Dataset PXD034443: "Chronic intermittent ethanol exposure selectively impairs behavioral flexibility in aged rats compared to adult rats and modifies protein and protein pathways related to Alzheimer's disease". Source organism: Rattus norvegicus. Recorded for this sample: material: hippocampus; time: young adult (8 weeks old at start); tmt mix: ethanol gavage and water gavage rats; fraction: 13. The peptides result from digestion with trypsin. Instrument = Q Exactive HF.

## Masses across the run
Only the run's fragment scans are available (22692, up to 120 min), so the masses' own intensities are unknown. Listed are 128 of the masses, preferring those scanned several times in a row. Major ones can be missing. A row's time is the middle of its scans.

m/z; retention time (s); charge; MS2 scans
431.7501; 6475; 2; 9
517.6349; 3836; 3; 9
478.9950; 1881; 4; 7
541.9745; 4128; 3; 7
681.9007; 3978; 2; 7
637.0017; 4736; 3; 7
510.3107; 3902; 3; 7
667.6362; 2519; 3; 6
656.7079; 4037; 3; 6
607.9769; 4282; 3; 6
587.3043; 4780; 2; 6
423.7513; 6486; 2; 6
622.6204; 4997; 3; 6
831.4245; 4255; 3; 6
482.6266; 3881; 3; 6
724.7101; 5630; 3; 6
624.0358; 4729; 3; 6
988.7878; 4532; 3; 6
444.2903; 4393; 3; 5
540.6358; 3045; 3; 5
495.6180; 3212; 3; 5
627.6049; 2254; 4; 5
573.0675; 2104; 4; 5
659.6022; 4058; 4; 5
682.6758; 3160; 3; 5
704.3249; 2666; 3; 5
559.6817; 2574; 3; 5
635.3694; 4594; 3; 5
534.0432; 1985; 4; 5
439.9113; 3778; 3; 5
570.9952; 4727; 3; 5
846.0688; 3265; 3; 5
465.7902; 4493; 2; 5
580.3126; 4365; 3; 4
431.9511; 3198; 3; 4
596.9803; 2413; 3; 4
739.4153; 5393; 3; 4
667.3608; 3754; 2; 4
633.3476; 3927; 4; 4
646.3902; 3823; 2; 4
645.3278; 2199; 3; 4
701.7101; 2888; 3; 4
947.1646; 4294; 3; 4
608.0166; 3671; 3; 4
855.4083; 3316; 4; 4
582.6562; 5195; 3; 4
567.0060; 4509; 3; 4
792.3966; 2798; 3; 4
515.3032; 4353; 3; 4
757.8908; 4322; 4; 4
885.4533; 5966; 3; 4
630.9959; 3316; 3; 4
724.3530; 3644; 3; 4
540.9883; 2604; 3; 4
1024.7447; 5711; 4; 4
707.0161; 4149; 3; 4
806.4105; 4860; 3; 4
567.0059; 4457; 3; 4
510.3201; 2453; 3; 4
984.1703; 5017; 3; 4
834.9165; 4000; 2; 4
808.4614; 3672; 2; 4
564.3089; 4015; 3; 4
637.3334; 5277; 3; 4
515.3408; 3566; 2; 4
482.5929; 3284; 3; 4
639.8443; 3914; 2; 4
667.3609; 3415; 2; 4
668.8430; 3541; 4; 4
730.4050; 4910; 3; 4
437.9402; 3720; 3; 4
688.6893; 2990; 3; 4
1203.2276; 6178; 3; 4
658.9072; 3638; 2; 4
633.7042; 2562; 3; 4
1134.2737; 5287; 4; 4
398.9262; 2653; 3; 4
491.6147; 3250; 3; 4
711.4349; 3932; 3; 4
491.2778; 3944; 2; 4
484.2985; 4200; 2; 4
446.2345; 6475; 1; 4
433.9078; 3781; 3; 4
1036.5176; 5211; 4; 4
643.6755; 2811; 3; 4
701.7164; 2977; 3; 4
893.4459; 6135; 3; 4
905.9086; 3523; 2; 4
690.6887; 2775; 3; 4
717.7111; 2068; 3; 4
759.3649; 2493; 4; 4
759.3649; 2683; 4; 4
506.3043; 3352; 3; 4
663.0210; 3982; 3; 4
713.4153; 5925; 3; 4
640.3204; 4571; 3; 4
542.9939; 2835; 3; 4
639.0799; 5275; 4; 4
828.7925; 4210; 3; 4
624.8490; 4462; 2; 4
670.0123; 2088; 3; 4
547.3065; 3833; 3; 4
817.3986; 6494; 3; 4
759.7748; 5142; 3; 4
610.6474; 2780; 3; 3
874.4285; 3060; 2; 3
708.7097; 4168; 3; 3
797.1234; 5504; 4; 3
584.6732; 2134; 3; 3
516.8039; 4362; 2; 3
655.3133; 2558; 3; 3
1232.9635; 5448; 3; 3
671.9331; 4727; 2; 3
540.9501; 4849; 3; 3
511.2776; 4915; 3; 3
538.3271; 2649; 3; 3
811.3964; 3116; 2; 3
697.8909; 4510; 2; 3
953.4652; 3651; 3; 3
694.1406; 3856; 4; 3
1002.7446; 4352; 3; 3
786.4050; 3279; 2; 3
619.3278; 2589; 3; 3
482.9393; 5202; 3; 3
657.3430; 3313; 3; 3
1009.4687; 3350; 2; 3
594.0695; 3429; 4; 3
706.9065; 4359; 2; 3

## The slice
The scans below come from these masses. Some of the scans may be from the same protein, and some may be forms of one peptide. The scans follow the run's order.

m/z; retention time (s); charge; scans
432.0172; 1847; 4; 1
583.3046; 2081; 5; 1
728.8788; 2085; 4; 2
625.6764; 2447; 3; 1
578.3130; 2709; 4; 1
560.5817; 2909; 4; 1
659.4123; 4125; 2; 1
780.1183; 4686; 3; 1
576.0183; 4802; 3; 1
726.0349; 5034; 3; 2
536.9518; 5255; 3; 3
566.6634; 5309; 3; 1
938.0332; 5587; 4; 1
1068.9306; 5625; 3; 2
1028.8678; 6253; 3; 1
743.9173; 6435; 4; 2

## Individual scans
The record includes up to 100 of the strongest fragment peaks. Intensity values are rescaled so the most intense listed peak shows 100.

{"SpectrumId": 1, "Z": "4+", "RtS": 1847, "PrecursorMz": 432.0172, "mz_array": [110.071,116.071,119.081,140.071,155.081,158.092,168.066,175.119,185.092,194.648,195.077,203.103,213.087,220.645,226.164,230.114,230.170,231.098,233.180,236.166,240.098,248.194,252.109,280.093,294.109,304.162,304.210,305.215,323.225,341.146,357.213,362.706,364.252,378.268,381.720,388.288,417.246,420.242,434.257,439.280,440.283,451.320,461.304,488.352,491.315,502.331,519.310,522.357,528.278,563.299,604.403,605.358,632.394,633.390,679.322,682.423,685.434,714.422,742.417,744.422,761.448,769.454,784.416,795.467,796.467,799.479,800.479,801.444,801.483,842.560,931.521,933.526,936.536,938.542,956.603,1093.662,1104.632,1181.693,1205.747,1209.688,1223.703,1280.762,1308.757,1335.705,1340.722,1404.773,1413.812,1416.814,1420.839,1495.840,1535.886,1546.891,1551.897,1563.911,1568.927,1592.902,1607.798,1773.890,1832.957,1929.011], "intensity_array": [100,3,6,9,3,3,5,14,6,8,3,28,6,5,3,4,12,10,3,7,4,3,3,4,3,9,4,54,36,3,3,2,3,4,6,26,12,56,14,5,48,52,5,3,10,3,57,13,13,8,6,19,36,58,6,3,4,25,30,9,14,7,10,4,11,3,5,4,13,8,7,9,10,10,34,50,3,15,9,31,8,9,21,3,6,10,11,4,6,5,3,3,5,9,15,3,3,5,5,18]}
Annotation:
mz,ion
226.16,y1++
305.22,whole tag
420.24,b1
451.32,y1
491.32,a2
519.31,b2
604.40,a3
632.39,b3
1093.66,y7
Shortlist:
- [TMTpro]-DVLMISLTPK[TMTpro]: 0.85

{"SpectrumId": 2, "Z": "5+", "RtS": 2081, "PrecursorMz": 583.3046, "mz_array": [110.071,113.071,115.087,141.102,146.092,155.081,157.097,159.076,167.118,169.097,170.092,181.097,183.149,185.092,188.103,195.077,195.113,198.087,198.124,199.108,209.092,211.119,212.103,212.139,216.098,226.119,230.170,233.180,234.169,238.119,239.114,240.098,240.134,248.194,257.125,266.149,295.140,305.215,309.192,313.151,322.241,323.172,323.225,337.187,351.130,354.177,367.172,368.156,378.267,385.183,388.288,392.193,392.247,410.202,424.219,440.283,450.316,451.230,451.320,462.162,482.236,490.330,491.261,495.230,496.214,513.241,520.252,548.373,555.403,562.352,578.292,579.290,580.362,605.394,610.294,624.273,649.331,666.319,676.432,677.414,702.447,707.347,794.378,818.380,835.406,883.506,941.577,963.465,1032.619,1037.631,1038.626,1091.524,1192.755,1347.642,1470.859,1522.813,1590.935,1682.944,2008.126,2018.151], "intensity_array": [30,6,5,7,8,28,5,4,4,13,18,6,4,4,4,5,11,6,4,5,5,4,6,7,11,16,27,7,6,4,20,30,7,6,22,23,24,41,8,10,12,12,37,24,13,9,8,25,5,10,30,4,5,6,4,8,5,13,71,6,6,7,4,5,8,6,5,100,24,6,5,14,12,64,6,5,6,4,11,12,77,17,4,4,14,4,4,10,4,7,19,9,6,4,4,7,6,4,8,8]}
Annotation:
mz,ion
188.10,a3
198.09,b3-H2O
216.10,b3
226.12,int PGA
240.13,int PAA
266.15,int PPA
295.14,b4-H2O
305.22,whole tag
313.15,b4
323.17,int PPQ
337.19,int PPAA
354.18,int PQQ
385.18,int QQQ
392.19,b5-H2O
410.20,b5
424.22,int TPPQ
451.23,int PPQQ
451.32,y1
482.24,int PQQQ
491.26,int PPAAPG
513.24,int QQQQ
520.25,b6-H2O
548.37,y2
579.29,int PPQQQ
605.39,y3
610.29,int PQQQQ
666.32,b7
702.45,y4
707.35,int PPQQQQ
794.38,b8
941.58,y7
1038.63,y8
Shortlist:
- GGTPPQQQQQQQQQPGASPPAAPGPK[TMTpro]: 0.90

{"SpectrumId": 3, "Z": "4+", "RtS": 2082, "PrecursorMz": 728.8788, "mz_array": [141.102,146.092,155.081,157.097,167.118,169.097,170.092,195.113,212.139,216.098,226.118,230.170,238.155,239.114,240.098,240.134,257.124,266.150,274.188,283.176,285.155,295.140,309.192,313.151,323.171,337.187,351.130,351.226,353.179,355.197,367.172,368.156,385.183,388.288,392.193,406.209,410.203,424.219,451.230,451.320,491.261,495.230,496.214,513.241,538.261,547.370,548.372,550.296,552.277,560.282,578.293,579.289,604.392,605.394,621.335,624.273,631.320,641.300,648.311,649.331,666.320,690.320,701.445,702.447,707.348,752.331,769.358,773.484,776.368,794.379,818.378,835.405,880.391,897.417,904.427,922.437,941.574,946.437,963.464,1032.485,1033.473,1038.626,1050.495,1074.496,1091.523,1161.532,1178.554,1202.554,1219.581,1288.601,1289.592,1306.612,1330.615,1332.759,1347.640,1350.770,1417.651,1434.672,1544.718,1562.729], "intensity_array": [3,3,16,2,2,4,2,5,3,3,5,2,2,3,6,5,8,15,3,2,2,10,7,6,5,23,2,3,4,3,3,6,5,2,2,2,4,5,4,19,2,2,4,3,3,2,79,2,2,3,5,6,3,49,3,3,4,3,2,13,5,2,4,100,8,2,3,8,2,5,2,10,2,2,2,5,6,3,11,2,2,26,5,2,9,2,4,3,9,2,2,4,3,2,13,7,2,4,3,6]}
Same neutral mass as scan 2, in a different charge state and at about the same time. The peaks in common include that scan's b7, b8, y1, y2, y3, y4, y7 and y8.
Annotation:
mz,ion
141.10,int PA-CO
155.08,int PG
167.12,int PP-CO
169.10,int PA
195.11,int PP
216.10,b3
226.12,int PQ
240.13,int PAA
257.12,int QQ
266.15,int PPA
285.16,a4
295.14,b4-H2O
313.15,b4
323.17,int PPQ
337.19,int PPAA
353.18,int GTPP
385.18,int QQQ
392.19,b5-H2O
410.20,b5
424.22,int TPPQ
451.23,int PPQQ
451.32,y1
491.26,int PPAAPG
513.24,int QQQQ
538.26,b6
548.37,y2
579.29,int PPQQQ
605.39,y3
648.31,b7-H2O
666.32,b7
702.45,y4
707.35,int PPQQQQ
773.48,y5
776.37,b8-H2O
794.38,b8
904.43,b9-H2O
922.44,b9
941.57,y7
1032.49,b10-H2O
1033.47,b10-NH3
1038.63,y8
1050.50,b10
1161.53,b11-NH3
1178.55,b11
1288.60,b12-H2O
1289.59,b12-NH3
1306.61,b12
1332.76,y12-H2O
1350.77,y12
1417.65,b13-NH3
1434.67,b13
1544.72,b14-H2O
1562.73,b14
Shortlist:
- GGTPPQQQQQQQQQPGASPPAAPGPK[TMTpro]: 0.99

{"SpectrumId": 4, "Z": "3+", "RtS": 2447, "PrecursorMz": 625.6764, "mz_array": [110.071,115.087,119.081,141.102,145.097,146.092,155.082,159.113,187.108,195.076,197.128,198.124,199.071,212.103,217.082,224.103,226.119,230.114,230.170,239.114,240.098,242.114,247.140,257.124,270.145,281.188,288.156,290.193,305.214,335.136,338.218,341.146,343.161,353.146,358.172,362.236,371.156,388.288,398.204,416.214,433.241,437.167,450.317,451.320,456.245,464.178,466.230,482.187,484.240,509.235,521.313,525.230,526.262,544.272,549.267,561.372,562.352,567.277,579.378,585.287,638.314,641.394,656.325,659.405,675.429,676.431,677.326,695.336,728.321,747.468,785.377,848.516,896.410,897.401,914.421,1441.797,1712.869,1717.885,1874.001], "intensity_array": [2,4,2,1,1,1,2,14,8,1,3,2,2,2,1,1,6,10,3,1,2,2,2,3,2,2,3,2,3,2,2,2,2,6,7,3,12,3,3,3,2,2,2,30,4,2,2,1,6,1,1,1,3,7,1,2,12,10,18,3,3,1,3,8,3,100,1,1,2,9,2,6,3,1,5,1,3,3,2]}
Annotation:
mz,ion
155.08,int PG
159.11,a2
187.11,b2
198.12,int QP-CO
199.07,int SE-H2O
212.10,int TQ-H2O
217.08,int SE
224.10,int PGS-H2O
226.12,int QP
230.11,int TQ
242.11,int PGS
257.12,int QQ
270.15,b3-H2O
288.16,b3
290.19,y2++
305.21,whole tag
358.17,int TQQ
371.16,int PGSE
398.20,b4-H2O
416.21,b4
451.32,y1
484.24,int PGSEI
526.26,b5-H2O
544.27,b5
561.37,y2-H2O
562.35,y2-NH3
579.38,y2
585.29,int PGSEIT
659.41,y3-NH3
676.43,y3
747.47,y4
785.38,b8
848.52,y5
896.41,b9-H2O
897.40,b9-NH3
914.42,b9
1441.80,y11-H2O
Shortlist:
- SVTQQPGSEITAPQK[TMTpro]: 0.99

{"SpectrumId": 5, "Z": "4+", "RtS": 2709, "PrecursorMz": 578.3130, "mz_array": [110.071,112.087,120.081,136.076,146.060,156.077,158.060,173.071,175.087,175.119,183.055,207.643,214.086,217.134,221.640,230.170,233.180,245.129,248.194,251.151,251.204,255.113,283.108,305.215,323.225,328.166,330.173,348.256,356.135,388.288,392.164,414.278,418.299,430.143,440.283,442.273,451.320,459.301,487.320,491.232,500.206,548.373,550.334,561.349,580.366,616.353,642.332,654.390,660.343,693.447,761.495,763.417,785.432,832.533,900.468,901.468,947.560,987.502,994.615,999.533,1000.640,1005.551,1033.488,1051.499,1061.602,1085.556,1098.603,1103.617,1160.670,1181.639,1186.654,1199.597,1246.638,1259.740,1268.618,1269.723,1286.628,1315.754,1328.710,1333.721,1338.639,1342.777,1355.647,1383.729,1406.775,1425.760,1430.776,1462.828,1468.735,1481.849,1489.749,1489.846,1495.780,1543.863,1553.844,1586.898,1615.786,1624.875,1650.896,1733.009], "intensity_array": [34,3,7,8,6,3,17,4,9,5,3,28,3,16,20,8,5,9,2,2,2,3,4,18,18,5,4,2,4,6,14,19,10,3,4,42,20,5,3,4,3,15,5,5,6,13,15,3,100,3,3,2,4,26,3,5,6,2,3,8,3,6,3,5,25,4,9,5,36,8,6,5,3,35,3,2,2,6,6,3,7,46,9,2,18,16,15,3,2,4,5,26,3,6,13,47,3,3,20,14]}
Annotation:
mz,ion
110.07,Imm-H
112.09,Imm-R-NH3
120.08,Imm-F
217.13,int PF-CO
221.64,b1++
245.13,int PF
305.22,whole tag
392.16,int PFM[Oxidation]
414.28,a1
442.27,b1
451.32,y1
491.23,int PFM[Oxidation]V
548.37,y2
642.33,b2-H2O
660.34,b2
761.50,y4
832.53,y5
947.56,y6
987.50,b5-CH4SO
1033.49,b5-H2O
1051.50,b5
1061.60,y7
1160.67,y8
1259.74,y9
1342.78,y10-CH4SO
1406.78,y10
1489.85,y11-CH4SO
1553.84,y11
1586.90,y12-CH4SO
1650.90,y12
Shortlist:
- [TMTpro]-HW[Dioxidation]PFM[Oxidation]VVNDAGRPK[TMTpro]: 0.80
- [TMTpro]-HW[Dioxidation]P[Oxidation]FMVVNDAGRPK[TMTpro]: 0.10
Localization is not certain.

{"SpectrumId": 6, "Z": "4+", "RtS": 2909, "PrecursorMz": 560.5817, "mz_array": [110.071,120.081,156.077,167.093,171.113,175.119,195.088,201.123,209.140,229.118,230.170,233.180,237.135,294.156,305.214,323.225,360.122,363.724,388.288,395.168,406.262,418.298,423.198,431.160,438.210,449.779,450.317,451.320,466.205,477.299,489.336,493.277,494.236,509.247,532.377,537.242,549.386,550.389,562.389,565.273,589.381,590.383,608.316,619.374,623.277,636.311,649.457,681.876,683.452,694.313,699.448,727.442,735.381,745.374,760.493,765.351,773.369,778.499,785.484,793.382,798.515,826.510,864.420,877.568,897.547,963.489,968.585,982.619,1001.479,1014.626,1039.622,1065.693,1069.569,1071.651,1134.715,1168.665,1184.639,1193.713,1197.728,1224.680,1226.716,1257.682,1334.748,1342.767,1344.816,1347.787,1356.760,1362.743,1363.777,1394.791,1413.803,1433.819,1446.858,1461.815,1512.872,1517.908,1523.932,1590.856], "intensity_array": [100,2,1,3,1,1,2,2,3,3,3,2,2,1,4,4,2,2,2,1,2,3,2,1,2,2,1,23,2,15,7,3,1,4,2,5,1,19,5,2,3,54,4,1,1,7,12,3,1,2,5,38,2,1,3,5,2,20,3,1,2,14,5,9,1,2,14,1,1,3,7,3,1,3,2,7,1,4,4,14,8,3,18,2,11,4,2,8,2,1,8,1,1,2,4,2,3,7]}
Annotation:
mz,ion
110.07,Imm-H
167.09,int GH-CO
171.11,int VA
195.09,int GH
201.12,int VE-CO
209.14,int HV-CO
229.12,int VE
237.14,int HV
294.16,int GHV
305.21,whole tag
395.17,int AEGH
406.26,b1
423.20,int EGHV
451.32,y1
477.30,b2
532.38,y2-H2O
550.39,y2
562.39,a3
590.38,b3
649.46,y3
681.88,b11++
699.45,a4
727.44,b4
760.49,y4-H2O
778.50,y4
798.52,a5
826.51,b5
877.57,y5
897.55,b6
968.59,b7
1014.63,y6
1039.62,b8
1071.65,y7
1168.67,b9
1334.75,a11
1342.77,y10
1362.74,b11
1413.80,y11
1433.82,a12
1461.82,b12
1512.87,y12
1590.86,b13
Shortlist:
- [TMTpro]-TALHVAAAEGHVEVVK[TMTpro]: 0.99

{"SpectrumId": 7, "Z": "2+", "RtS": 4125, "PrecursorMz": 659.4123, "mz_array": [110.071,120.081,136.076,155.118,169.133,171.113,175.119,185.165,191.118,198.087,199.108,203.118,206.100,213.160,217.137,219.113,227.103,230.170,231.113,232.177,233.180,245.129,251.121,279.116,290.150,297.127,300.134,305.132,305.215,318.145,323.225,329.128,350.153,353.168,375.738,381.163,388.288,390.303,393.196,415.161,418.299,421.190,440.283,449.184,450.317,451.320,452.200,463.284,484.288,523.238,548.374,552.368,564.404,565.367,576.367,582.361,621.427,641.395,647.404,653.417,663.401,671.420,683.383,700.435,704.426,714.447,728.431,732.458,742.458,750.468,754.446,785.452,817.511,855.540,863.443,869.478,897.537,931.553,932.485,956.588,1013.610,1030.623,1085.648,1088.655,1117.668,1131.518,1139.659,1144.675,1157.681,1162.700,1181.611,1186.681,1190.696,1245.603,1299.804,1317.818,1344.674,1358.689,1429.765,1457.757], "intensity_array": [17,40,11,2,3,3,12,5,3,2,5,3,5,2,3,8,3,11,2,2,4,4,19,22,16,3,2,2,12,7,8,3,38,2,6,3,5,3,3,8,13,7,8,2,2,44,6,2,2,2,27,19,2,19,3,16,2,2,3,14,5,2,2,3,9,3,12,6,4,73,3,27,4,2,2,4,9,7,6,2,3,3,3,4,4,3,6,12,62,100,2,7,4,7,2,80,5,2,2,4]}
Annotation:
mz,ion
175.12,y1
305.22,whole tag
463.28,b2
484.29,y4-NH3
548.37,a3
576.37,b3
647.40,b4
671.42,y6
704.43,b5
742.46,y7
817.51,b6
855.54,y8
931.55,b7
956.59,y9
1030.62,b8
1317.82,precursor
Shortlist:
- [TMTpro]-GTIAGLNVLR: 0.90

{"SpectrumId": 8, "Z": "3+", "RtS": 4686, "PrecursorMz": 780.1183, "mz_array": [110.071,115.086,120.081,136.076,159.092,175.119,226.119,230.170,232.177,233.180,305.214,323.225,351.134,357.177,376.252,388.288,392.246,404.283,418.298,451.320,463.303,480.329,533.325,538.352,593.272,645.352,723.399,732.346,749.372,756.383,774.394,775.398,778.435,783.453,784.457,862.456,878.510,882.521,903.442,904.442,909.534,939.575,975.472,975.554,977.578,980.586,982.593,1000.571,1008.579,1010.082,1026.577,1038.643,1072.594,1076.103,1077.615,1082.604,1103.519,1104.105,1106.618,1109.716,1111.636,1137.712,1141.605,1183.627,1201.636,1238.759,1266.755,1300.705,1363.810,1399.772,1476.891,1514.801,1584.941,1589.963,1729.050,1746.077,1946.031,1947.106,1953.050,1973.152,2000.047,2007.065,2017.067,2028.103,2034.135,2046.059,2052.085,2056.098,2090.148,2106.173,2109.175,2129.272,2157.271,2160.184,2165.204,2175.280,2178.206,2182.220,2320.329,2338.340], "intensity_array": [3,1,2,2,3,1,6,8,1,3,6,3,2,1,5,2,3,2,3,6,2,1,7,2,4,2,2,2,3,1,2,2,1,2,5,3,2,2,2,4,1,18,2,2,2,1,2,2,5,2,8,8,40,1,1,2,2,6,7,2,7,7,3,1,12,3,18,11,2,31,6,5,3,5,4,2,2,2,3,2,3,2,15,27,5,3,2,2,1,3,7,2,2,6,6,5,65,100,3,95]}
Annotation:
mz,ion
136.08,Imm-Y
159.09,Imm-W
305.21,whole tag
392.25,b1
480.33,int PLLR
593.27,y4
732.35,y5-NH3
749.37,y5
862.46,y6
939.58,b3
977.58,b12-NH3++
1038.64,b4
1072.59,y8
1109.72,a5
1137.71,b5
1183.63,y9-H2O
1201.64,y9
1238.76,a6
1266.76,b6
1300.71,y10
1363.81,b7
1399.77,y11
1476.89,b8
1514.80,y12
1589.96,b9
1729.05,b10-NH3
1746.08,b10
1947.11,y13
2129.27,a13
2157.27,b13
2338.34,precursor
Shortlist:
- [TMTpro]-SK[TMTpro]DVVEPLLRPQWY: 0.99

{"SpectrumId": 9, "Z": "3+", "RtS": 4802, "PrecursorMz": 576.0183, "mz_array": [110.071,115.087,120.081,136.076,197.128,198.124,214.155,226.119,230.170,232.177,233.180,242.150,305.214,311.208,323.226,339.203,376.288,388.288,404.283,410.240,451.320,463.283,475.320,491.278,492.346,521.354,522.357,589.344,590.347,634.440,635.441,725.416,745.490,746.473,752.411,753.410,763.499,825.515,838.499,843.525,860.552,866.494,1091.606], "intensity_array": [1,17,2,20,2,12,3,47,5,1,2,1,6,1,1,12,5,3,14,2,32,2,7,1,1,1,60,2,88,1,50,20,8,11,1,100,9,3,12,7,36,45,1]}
Annotation:
mz,ion
136.08,Imm-Y
198.12,int PQ-CO
214.16,int QL-CO
226.12,int PQ
242.15,int QL
305.21,whole tag
339.20,int IPQ
376.29,a1
404.28,b1
410.24,int PQLA
451.32,y1
475.32,b2
522.36,y2
590.35,b3
635.44,y3
725.42,a4
745.49,y4-H2O
746.47,y4-NH3
753.41,b4
763.50,y4
838.50,a5
843.53,y5-NH3
860.55,y5
866.49,b5
1091.61,b7
Shortlist:
- [TMTpro]-VADYIPQLAK[TMTpro]: 0.99

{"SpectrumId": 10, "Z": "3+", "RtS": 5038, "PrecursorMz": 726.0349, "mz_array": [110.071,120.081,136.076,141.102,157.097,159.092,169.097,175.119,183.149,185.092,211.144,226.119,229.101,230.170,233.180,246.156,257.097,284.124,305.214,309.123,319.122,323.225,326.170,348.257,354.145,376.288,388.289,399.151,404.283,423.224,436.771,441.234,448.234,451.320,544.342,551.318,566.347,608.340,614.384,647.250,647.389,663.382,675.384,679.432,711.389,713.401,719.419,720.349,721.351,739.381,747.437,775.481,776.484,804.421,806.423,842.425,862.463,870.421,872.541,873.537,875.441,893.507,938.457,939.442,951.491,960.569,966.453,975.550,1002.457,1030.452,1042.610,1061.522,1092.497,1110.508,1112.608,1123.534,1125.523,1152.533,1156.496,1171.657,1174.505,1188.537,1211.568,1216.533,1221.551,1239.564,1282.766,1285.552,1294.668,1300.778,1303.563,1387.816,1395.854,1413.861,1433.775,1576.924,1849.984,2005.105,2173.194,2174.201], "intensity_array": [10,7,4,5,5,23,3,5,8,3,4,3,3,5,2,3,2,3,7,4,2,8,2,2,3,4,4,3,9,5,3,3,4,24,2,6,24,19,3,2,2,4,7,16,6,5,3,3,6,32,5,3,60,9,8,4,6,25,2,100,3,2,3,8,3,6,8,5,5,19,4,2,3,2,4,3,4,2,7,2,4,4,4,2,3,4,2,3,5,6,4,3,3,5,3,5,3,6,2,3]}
Annotation:
mz,ion
157.10,int SP-CO
159.09,Imm-W
183.15,int PL-CO
185.09,int SP
211.14,int PL
305.21,whole tag
326.17,int PLD
376.29,a1
404.28,b1
423.22,int PPLD
451.32,y1
544.34,b3-CH4SO
551.32,b2
566.35,y2
608.34,b3
675.38,b4-CH4SO
679.43,y3
711.39,a4
739.38,b4
776.48,y4
806.42,b5-CH4SO
842.43,a5
870.42,b5
873.54,y5
960.57,y6
966.45,b6-CH4SO
1002.46,a6
1030.45,b6
1152.53,b7-CH4SO
1188.54,a7
1216.53,b7
1239.56,b8-CH4SO
1285.55,b8-H2O
1303.56,b8
Shortlist:
- [TMTpro]-VM[Oxidation]GMMC[Carbamidomethyl]WSPPLDK[TMTpro]: 0.99

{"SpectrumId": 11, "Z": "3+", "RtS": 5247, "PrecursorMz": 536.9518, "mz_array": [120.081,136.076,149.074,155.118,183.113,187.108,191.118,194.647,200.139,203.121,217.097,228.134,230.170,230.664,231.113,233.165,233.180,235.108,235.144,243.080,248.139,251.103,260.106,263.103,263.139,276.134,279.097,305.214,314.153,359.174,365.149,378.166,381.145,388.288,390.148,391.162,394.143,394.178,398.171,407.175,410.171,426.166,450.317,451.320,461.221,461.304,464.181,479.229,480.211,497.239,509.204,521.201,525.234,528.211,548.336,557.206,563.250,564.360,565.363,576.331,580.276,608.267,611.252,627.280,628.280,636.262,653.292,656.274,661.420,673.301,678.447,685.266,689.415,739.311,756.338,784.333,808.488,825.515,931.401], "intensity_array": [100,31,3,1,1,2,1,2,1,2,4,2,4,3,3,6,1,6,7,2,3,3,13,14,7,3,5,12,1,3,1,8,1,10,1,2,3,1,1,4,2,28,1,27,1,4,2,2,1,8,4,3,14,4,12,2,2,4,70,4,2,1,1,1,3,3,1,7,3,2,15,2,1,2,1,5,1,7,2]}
Annotation:
mz,ion
120.08,Imm-F
136.08,Imm-Y
200.14,int LN-CO
228.13,int LN
235.11,a2
235.14,int YV-CO
248.14,int QF-CO
251.10,int DY-CO
260.11,int MQ
263.10,b2
263.14,int YV
276.13,int QF
279.10,int DY
305.21,whole tag
359.17,int VMQ
378.17,int DYV
394.18,int YVM
398.17,a3
407.18,int MQF
426.17,b3
451.32,y1
497.24,a4
509.20,int DYVM
525.23,b4
548.34,y2-NH3
565.36,y2
628.28,a5
656.27,b5
661.42,y3-NH3
678.45,y3
756.34,a6
784.33,b6
808.49,y4-NH3
825.52,y4
931.40,b7
Shortlist:
- FDYVMQFLNK[TMTpro]: 0.99

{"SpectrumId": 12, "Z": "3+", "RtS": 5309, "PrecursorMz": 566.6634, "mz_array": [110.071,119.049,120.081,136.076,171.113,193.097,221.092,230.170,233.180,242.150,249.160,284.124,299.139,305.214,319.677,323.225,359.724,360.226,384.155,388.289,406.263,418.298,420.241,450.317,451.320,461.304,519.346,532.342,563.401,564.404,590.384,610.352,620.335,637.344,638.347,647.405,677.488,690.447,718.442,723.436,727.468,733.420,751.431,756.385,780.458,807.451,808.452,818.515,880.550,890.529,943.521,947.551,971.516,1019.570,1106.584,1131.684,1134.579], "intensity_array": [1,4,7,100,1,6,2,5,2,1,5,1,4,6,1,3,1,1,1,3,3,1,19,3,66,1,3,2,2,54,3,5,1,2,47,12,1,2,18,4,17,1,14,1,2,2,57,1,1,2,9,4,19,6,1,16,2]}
Annotation:
mz,ion
120.08,Imm-F
136.08,Imm-Y
171.11,int IG
193.10,int GY-CO
221.09,int GY
242.15,int AIG
305.21,whole tag
384.16,int GYY
420.24,b1
451.32,y1
564.40,y2
610.35,a3
620.34,b3-H2O
638.35,b3
723.44,a4
727.47,y3
733.42,b4-H2O
751.43,b4
780.46,a5
808.45,b5
890.53,y4
943.52,a6
947.55,y5
971.52,b6
1106.58,a7
1134.58,b7
Shortlist:
- [TMTpro]-N[Deamidated]FAIGYYLK[TMTpro]: 0.99

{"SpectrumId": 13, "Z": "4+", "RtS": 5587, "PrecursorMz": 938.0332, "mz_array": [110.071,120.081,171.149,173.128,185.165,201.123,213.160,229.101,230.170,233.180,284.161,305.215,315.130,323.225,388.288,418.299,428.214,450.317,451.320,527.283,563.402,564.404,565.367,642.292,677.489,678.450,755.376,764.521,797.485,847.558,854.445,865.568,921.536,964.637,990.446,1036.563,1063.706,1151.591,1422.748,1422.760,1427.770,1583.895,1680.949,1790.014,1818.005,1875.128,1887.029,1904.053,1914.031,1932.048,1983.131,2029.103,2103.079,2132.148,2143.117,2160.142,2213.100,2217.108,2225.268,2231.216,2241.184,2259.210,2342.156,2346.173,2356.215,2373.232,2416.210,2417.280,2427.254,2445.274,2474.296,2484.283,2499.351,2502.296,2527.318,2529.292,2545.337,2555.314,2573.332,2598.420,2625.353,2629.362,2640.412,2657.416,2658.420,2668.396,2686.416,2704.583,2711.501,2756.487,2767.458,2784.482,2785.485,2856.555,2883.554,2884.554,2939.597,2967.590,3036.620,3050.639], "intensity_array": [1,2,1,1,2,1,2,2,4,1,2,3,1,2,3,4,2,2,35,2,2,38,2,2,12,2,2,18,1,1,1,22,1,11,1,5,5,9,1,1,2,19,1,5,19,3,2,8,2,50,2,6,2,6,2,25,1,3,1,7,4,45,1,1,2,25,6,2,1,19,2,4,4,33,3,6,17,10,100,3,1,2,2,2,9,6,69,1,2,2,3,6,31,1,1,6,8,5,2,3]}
Annotation:
mz,ion
110.07,Imm-H
120.08,Imm-F
173.13,int VT-CO
185.17,int IV-CO
201.12,int VT
213.16,int IV
229.10,int PM
305.22,whole tag
315.13,int N[Deamidated]AGA
418.30,b1
451.32,y1
564.40,y2
565.37,b2
677.49,y3
678.45,b3
764.52,y4
847.56,y5-H2O
865.57,y5
921.54,b5
964.64,y6
1036.56,b6
1063.71,y7
1151.59,b7
1583.90,b8
1680.95,b9
1790.01,a10
1818.01,b10
1904.05,a11
1914.03,b11-H2O
1932.05,b11
2029.10,b12
2132.15,a13
2143.12,b13-NH3
2160.14,b13
2231.22,a14
2241.18,b14-H2O
2259.21,b14
2356.22,b15-H2O
2417.28,a16
2427.25,b16-H2O
2445.27,b16
2474.30,a17
2484.28,b17-H2O
2502.30,b17
2545.34,a18
2555.31,b18-H2O
2573.33,b18
2658.42,a19
2668.40,b19-H2O
2686.42,b19
2767.46,b20-H2O
2785.49,b20
2856.56,a21
2884.55,b21
2939.60,y22-H2O
2967.59,b22-H2O
Shortlist:
- [TMTpro]-LFLNEDDK[TMTpro]PHNPMVN[Deamidated]AGAIVVTSLIK[TMTpro]: 0.90

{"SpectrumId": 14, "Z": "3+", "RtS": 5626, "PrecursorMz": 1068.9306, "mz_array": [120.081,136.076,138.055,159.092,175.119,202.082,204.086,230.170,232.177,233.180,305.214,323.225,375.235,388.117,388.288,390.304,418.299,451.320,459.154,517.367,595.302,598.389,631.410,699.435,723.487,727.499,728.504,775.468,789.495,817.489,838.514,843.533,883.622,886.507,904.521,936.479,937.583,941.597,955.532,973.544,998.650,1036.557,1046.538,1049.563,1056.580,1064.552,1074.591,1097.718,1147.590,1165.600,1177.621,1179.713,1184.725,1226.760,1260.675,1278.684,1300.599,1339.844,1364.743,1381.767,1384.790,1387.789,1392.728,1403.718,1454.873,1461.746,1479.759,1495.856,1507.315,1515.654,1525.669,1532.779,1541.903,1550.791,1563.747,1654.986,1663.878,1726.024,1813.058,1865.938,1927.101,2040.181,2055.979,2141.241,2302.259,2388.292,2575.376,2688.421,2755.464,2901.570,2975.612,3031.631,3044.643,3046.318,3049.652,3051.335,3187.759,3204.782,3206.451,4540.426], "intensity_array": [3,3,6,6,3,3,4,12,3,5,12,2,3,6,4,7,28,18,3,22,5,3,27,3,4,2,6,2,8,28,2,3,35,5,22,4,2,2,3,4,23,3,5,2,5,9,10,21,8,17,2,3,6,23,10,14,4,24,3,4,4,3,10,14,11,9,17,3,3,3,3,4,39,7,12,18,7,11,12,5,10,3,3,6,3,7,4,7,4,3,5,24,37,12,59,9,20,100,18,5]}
Annotation:
mz,ion
159.09,Imm-W
202.08,int NS
305.21,whole tag
390.30,a1
418.30,b1
451.32,y1
517.37,b2
631.41,b3
789.50,a4
817.49,b4
883.62,y2
886.51,b5-H2O
904.52,b5
955.53,y12-NH3++
998.65,y3
1036.56,a6
1046.54,b6-H2O
1064.55,b6
1097.72,y4
1147.59,b7-H2O
1165.60,b7
1226.76,y5
1260.68,b8-H2O
1278.68,b8
1339.84,y6
1392.73,b9
1454.87,y7
1461.75,b10-H2O
1479.76,b10
1532.78,b11-H2O
1541.90,y8
1550.79,b11
1654.99,y9
1663.88,b12
1726.02,y10
1813.06,y11
1865.94,b14
1927.10,y12
2040.18,y13
2141.24,y14
2388.29,y16
2688.42,y18
3204.78,precursor
Shortlist:
- [TMTpro]-LVNWSC[Carbamidomethyl]TLNSAISDIEVDK[TMTpro]K[TMTpro]: 0.99

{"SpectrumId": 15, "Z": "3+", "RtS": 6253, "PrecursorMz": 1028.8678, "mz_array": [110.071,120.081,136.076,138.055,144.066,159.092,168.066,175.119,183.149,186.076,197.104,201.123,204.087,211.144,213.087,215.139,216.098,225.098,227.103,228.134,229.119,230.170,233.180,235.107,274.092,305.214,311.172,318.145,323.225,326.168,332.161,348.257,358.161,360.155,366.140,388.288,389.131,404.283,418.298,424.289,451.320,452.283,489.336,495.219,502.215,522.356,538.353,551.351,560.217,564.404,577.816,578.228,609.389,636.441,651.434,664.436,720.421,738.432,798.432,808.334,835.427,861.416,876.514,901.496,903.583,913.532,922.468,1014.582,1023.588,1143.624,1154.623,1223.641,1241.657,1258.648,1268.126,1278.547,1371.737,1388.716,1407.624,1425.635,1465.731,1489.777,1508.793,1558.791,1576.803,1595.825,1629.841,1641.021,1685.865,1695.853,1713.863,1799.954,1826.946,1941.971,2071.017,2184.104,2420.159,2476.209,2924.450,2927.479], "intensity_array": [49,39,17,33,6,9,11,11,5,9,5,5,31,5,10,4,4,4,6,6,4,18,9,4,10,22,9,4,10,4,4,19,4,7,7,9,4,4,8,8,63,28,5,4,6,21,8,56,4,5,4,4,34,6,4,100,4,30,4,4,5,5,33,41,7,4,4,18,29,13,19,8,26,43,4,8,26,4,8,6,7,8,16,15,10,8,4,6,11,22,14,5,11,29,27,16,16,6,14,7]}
Annotation:
mz,ion
110.07,Imm-H
120.08,Imm-F
136.08,Imm-Y
183.15,int IP-CO
197.10,int SH-CO
201.12,int ID-CO
211.14,int IP
213.09,int PD
225.10,int SH
229.12,int ID
235.11,int SF
305.21,whole tag
358.16,int IDE
360.16,int PDF
424.29,a1
451.32,y1
452.28,b1
495.22,int HIDE
522.36,y2
551.35,b2
578.23,int PDFMS
609.39,y3
636.44,a3
664.44,b3
720.42,y4-H2O
738.43,y4
876.51,b5
901.50,y5
922.47,y13++
1014.58,y6
1023.59,b6
1143.62,y7
1154.62,b7
1223.64,b8-H2O
1241.66,b8
1258.65,y8
1371.74,y9
1388.72,b9
1489.78,b10
1508.79,y10
1558.79,b11-H2O
1576.80,b11
1595.83,y11
1685.87,a12
1695.85,b12-H2O
1713.86,b12
1826.95,b13
1941.97,b14
2071.02,b15
2184.10,b16
2476.21,b18
Shortlist:
- [TMTpro]-FVIPDFMSFTSHIDELYESAK[TMTpro]: 0.99

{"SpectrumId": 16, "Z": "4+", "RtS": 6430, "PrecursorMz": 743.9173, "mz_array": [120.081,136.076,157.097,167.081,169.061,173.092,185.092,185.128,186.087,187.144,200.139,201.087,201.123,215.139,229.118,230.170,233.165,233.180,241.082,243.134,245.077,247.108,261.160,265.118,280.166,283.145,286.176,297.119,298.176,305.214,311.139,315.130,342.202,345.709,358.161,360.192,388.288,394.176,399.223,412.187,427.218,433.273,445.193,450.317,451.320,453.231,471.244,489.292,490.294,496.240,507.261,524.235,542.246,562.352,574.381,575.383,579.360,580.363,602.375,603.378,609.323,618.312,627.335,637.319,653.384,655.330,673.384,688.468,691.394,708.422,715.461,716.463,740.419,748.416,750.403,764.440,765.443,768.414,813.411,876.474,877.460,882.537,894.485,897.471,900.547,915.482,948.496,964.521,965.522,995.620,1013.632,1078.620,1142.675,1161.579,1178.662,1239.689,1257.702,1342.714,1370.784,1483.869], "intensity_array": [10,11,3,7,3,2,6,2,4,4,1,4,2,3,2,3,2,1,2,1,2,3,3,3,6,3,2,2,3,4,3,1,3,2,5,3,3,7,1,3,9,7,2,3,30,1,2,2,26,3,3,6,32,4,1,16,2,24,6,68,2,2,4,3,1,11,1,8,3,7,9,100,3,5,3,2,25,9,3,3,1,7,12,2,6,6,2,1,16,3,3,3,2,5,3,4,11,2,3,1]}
Annotation:
mz,ion
120.08,Imm-F
136.08,Imm-Y
157.10,int PS-CO
167.08,int PS-H2O
173.09,int AE-CO
185.09,int PS
185.13,int IA
186.09,int GQ
187.14,int TI-CO
201.09,int AE
201.12,int SL
215.14,int TI
229.12,int DL
233.17,int LF-CO
243.13,int LE
245.08,int ED
247.11,int YT-H2O
261.16,int LF
265.12,int YT
280.17,int LPS-H2O
283.15,int FY-CO
286.18,int TIA
297.12,int EGQ-H2O
298.18,int LPS
305.21,whole tag
311.14,int FY
315.13,int EGQ
342.20,int DLL
345.71,y3-H2O++
358.16,int LED
394.18,int FYT-H2O
412.19,int FYT
427.22,int PSLE
433.27,b1
445.19,int SLED
451.32,y1
471.24,int LEDL
490.29,b2
542.25,int PSLED
562.35,y2-H2O
575.38,a3
580.36,y2
603.38,b3
655.33,int PSLEDL
688.47,a4
691.39,y3-NH3
708.42,y3
716.46,b4
748.42,y4-NH3
765.44,y4
876.47,y5-H2O
877.46,y5-NH3
882.54,b6-H2O
894.49,y5
900.55,b6
948.50,y6-NH3
965.52,y6
995.62,b7-H2O
1013.63,b7
1142.68,b8
1239.69,b9-H2O
1257.70,b9
1342.71,y9
1370.78,b10
1483.87,b11
Shortlist:
- [TMTpro]-QGLLPSLEDLLFYTIAEGQEK[TMTpro]: 0.99

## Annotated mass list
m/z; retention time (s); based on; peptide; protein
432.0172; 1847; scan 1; [TMTpro]-DVLMISLTPK[TMTpro]; -
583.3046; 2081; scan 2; GGTPPQQQQQQQQQPGASPPAAPGPK[TMTpro]; Gls
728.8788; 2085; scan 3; GGTPPQQQQQQQQQPGASPPAAPGPK[TMTpro]; Gls
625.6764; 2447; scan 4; SVTQQPGSEITAPQK[TMTpro]; Vars1
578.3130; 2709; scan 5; [TMTpro]-HW[Dioxidation]PFM[Oxidation]VVNDAGRPK[TMTpro] (site uncertain); Hspa8
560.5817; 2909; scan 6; [TMTpro]-TALHVAAAEGHVEVVK[TMTpro]; Gls
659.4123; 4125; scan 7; [TMTpro]-GTIAGLNVLR; Hspa8
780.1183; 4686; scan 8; [TMTpro]-SK[TMTpro]DVVEPLLRPQWY; Vars1
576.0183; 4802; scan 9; [TMTpro]-VADYIPQLAK[TMTpro]; Gls
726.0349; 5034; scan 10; [TMTpro]-VM[Oxidation]GMMC[Carbamidomethyl]WSPPLDK[TMTpro]; Gls
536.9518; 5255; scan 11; FDYVMQFLNK[TMTpro]; Gls
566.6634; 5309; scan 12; [TMTpro]-N[Deamidated]FAIGYYLK[TMTpro]; Gls
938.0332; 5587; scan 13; [TMTpro]-LFLNEDDK[TMTpro]PHNPMVN[Deamidated]AGAIVVTSLIK[TMTpro]; Gls
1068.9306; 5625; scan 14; [TMTpro]-LVNWSC[Carbamidomethyl]TLNSAISDIEVDK[TMTpro]K[TMTpro]; Vars1
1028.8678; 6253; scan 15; [TMTpro]-FVIPDFMSFTSHIDELYESAK[TMTpro]; Gls
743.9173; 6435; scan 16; [TMTpro]-QGLLPSLEDLLFYTIAEGQEK[TMTpro]; Gls

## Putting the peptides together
- Scans 2, 3, 6, 9, 10, 11, 12, 13, 15 and 16: 9 peptides of Glutaminase kidney isoform, mitochondrial (Gls, P13264). These scans cover residues 86-111, 138-158, 224-244, 251-260, 326-351, 360-369, 393-401, 500-512 and 593-608 of its 674 residues.
- Scans 4, 8 and 14: 3 peptides of Valine--tRNA ligase (Vars1, Q04462). These scans cover residues 215-229, 474-493 and 666-679 of its 1264 residues.
- Scans 5 and 7: 2 peptides of Heat shock cognate 71 kDa protein (Hspa8, P63018). These scans cover residues 89-102 and 162-171 of its 646 residues.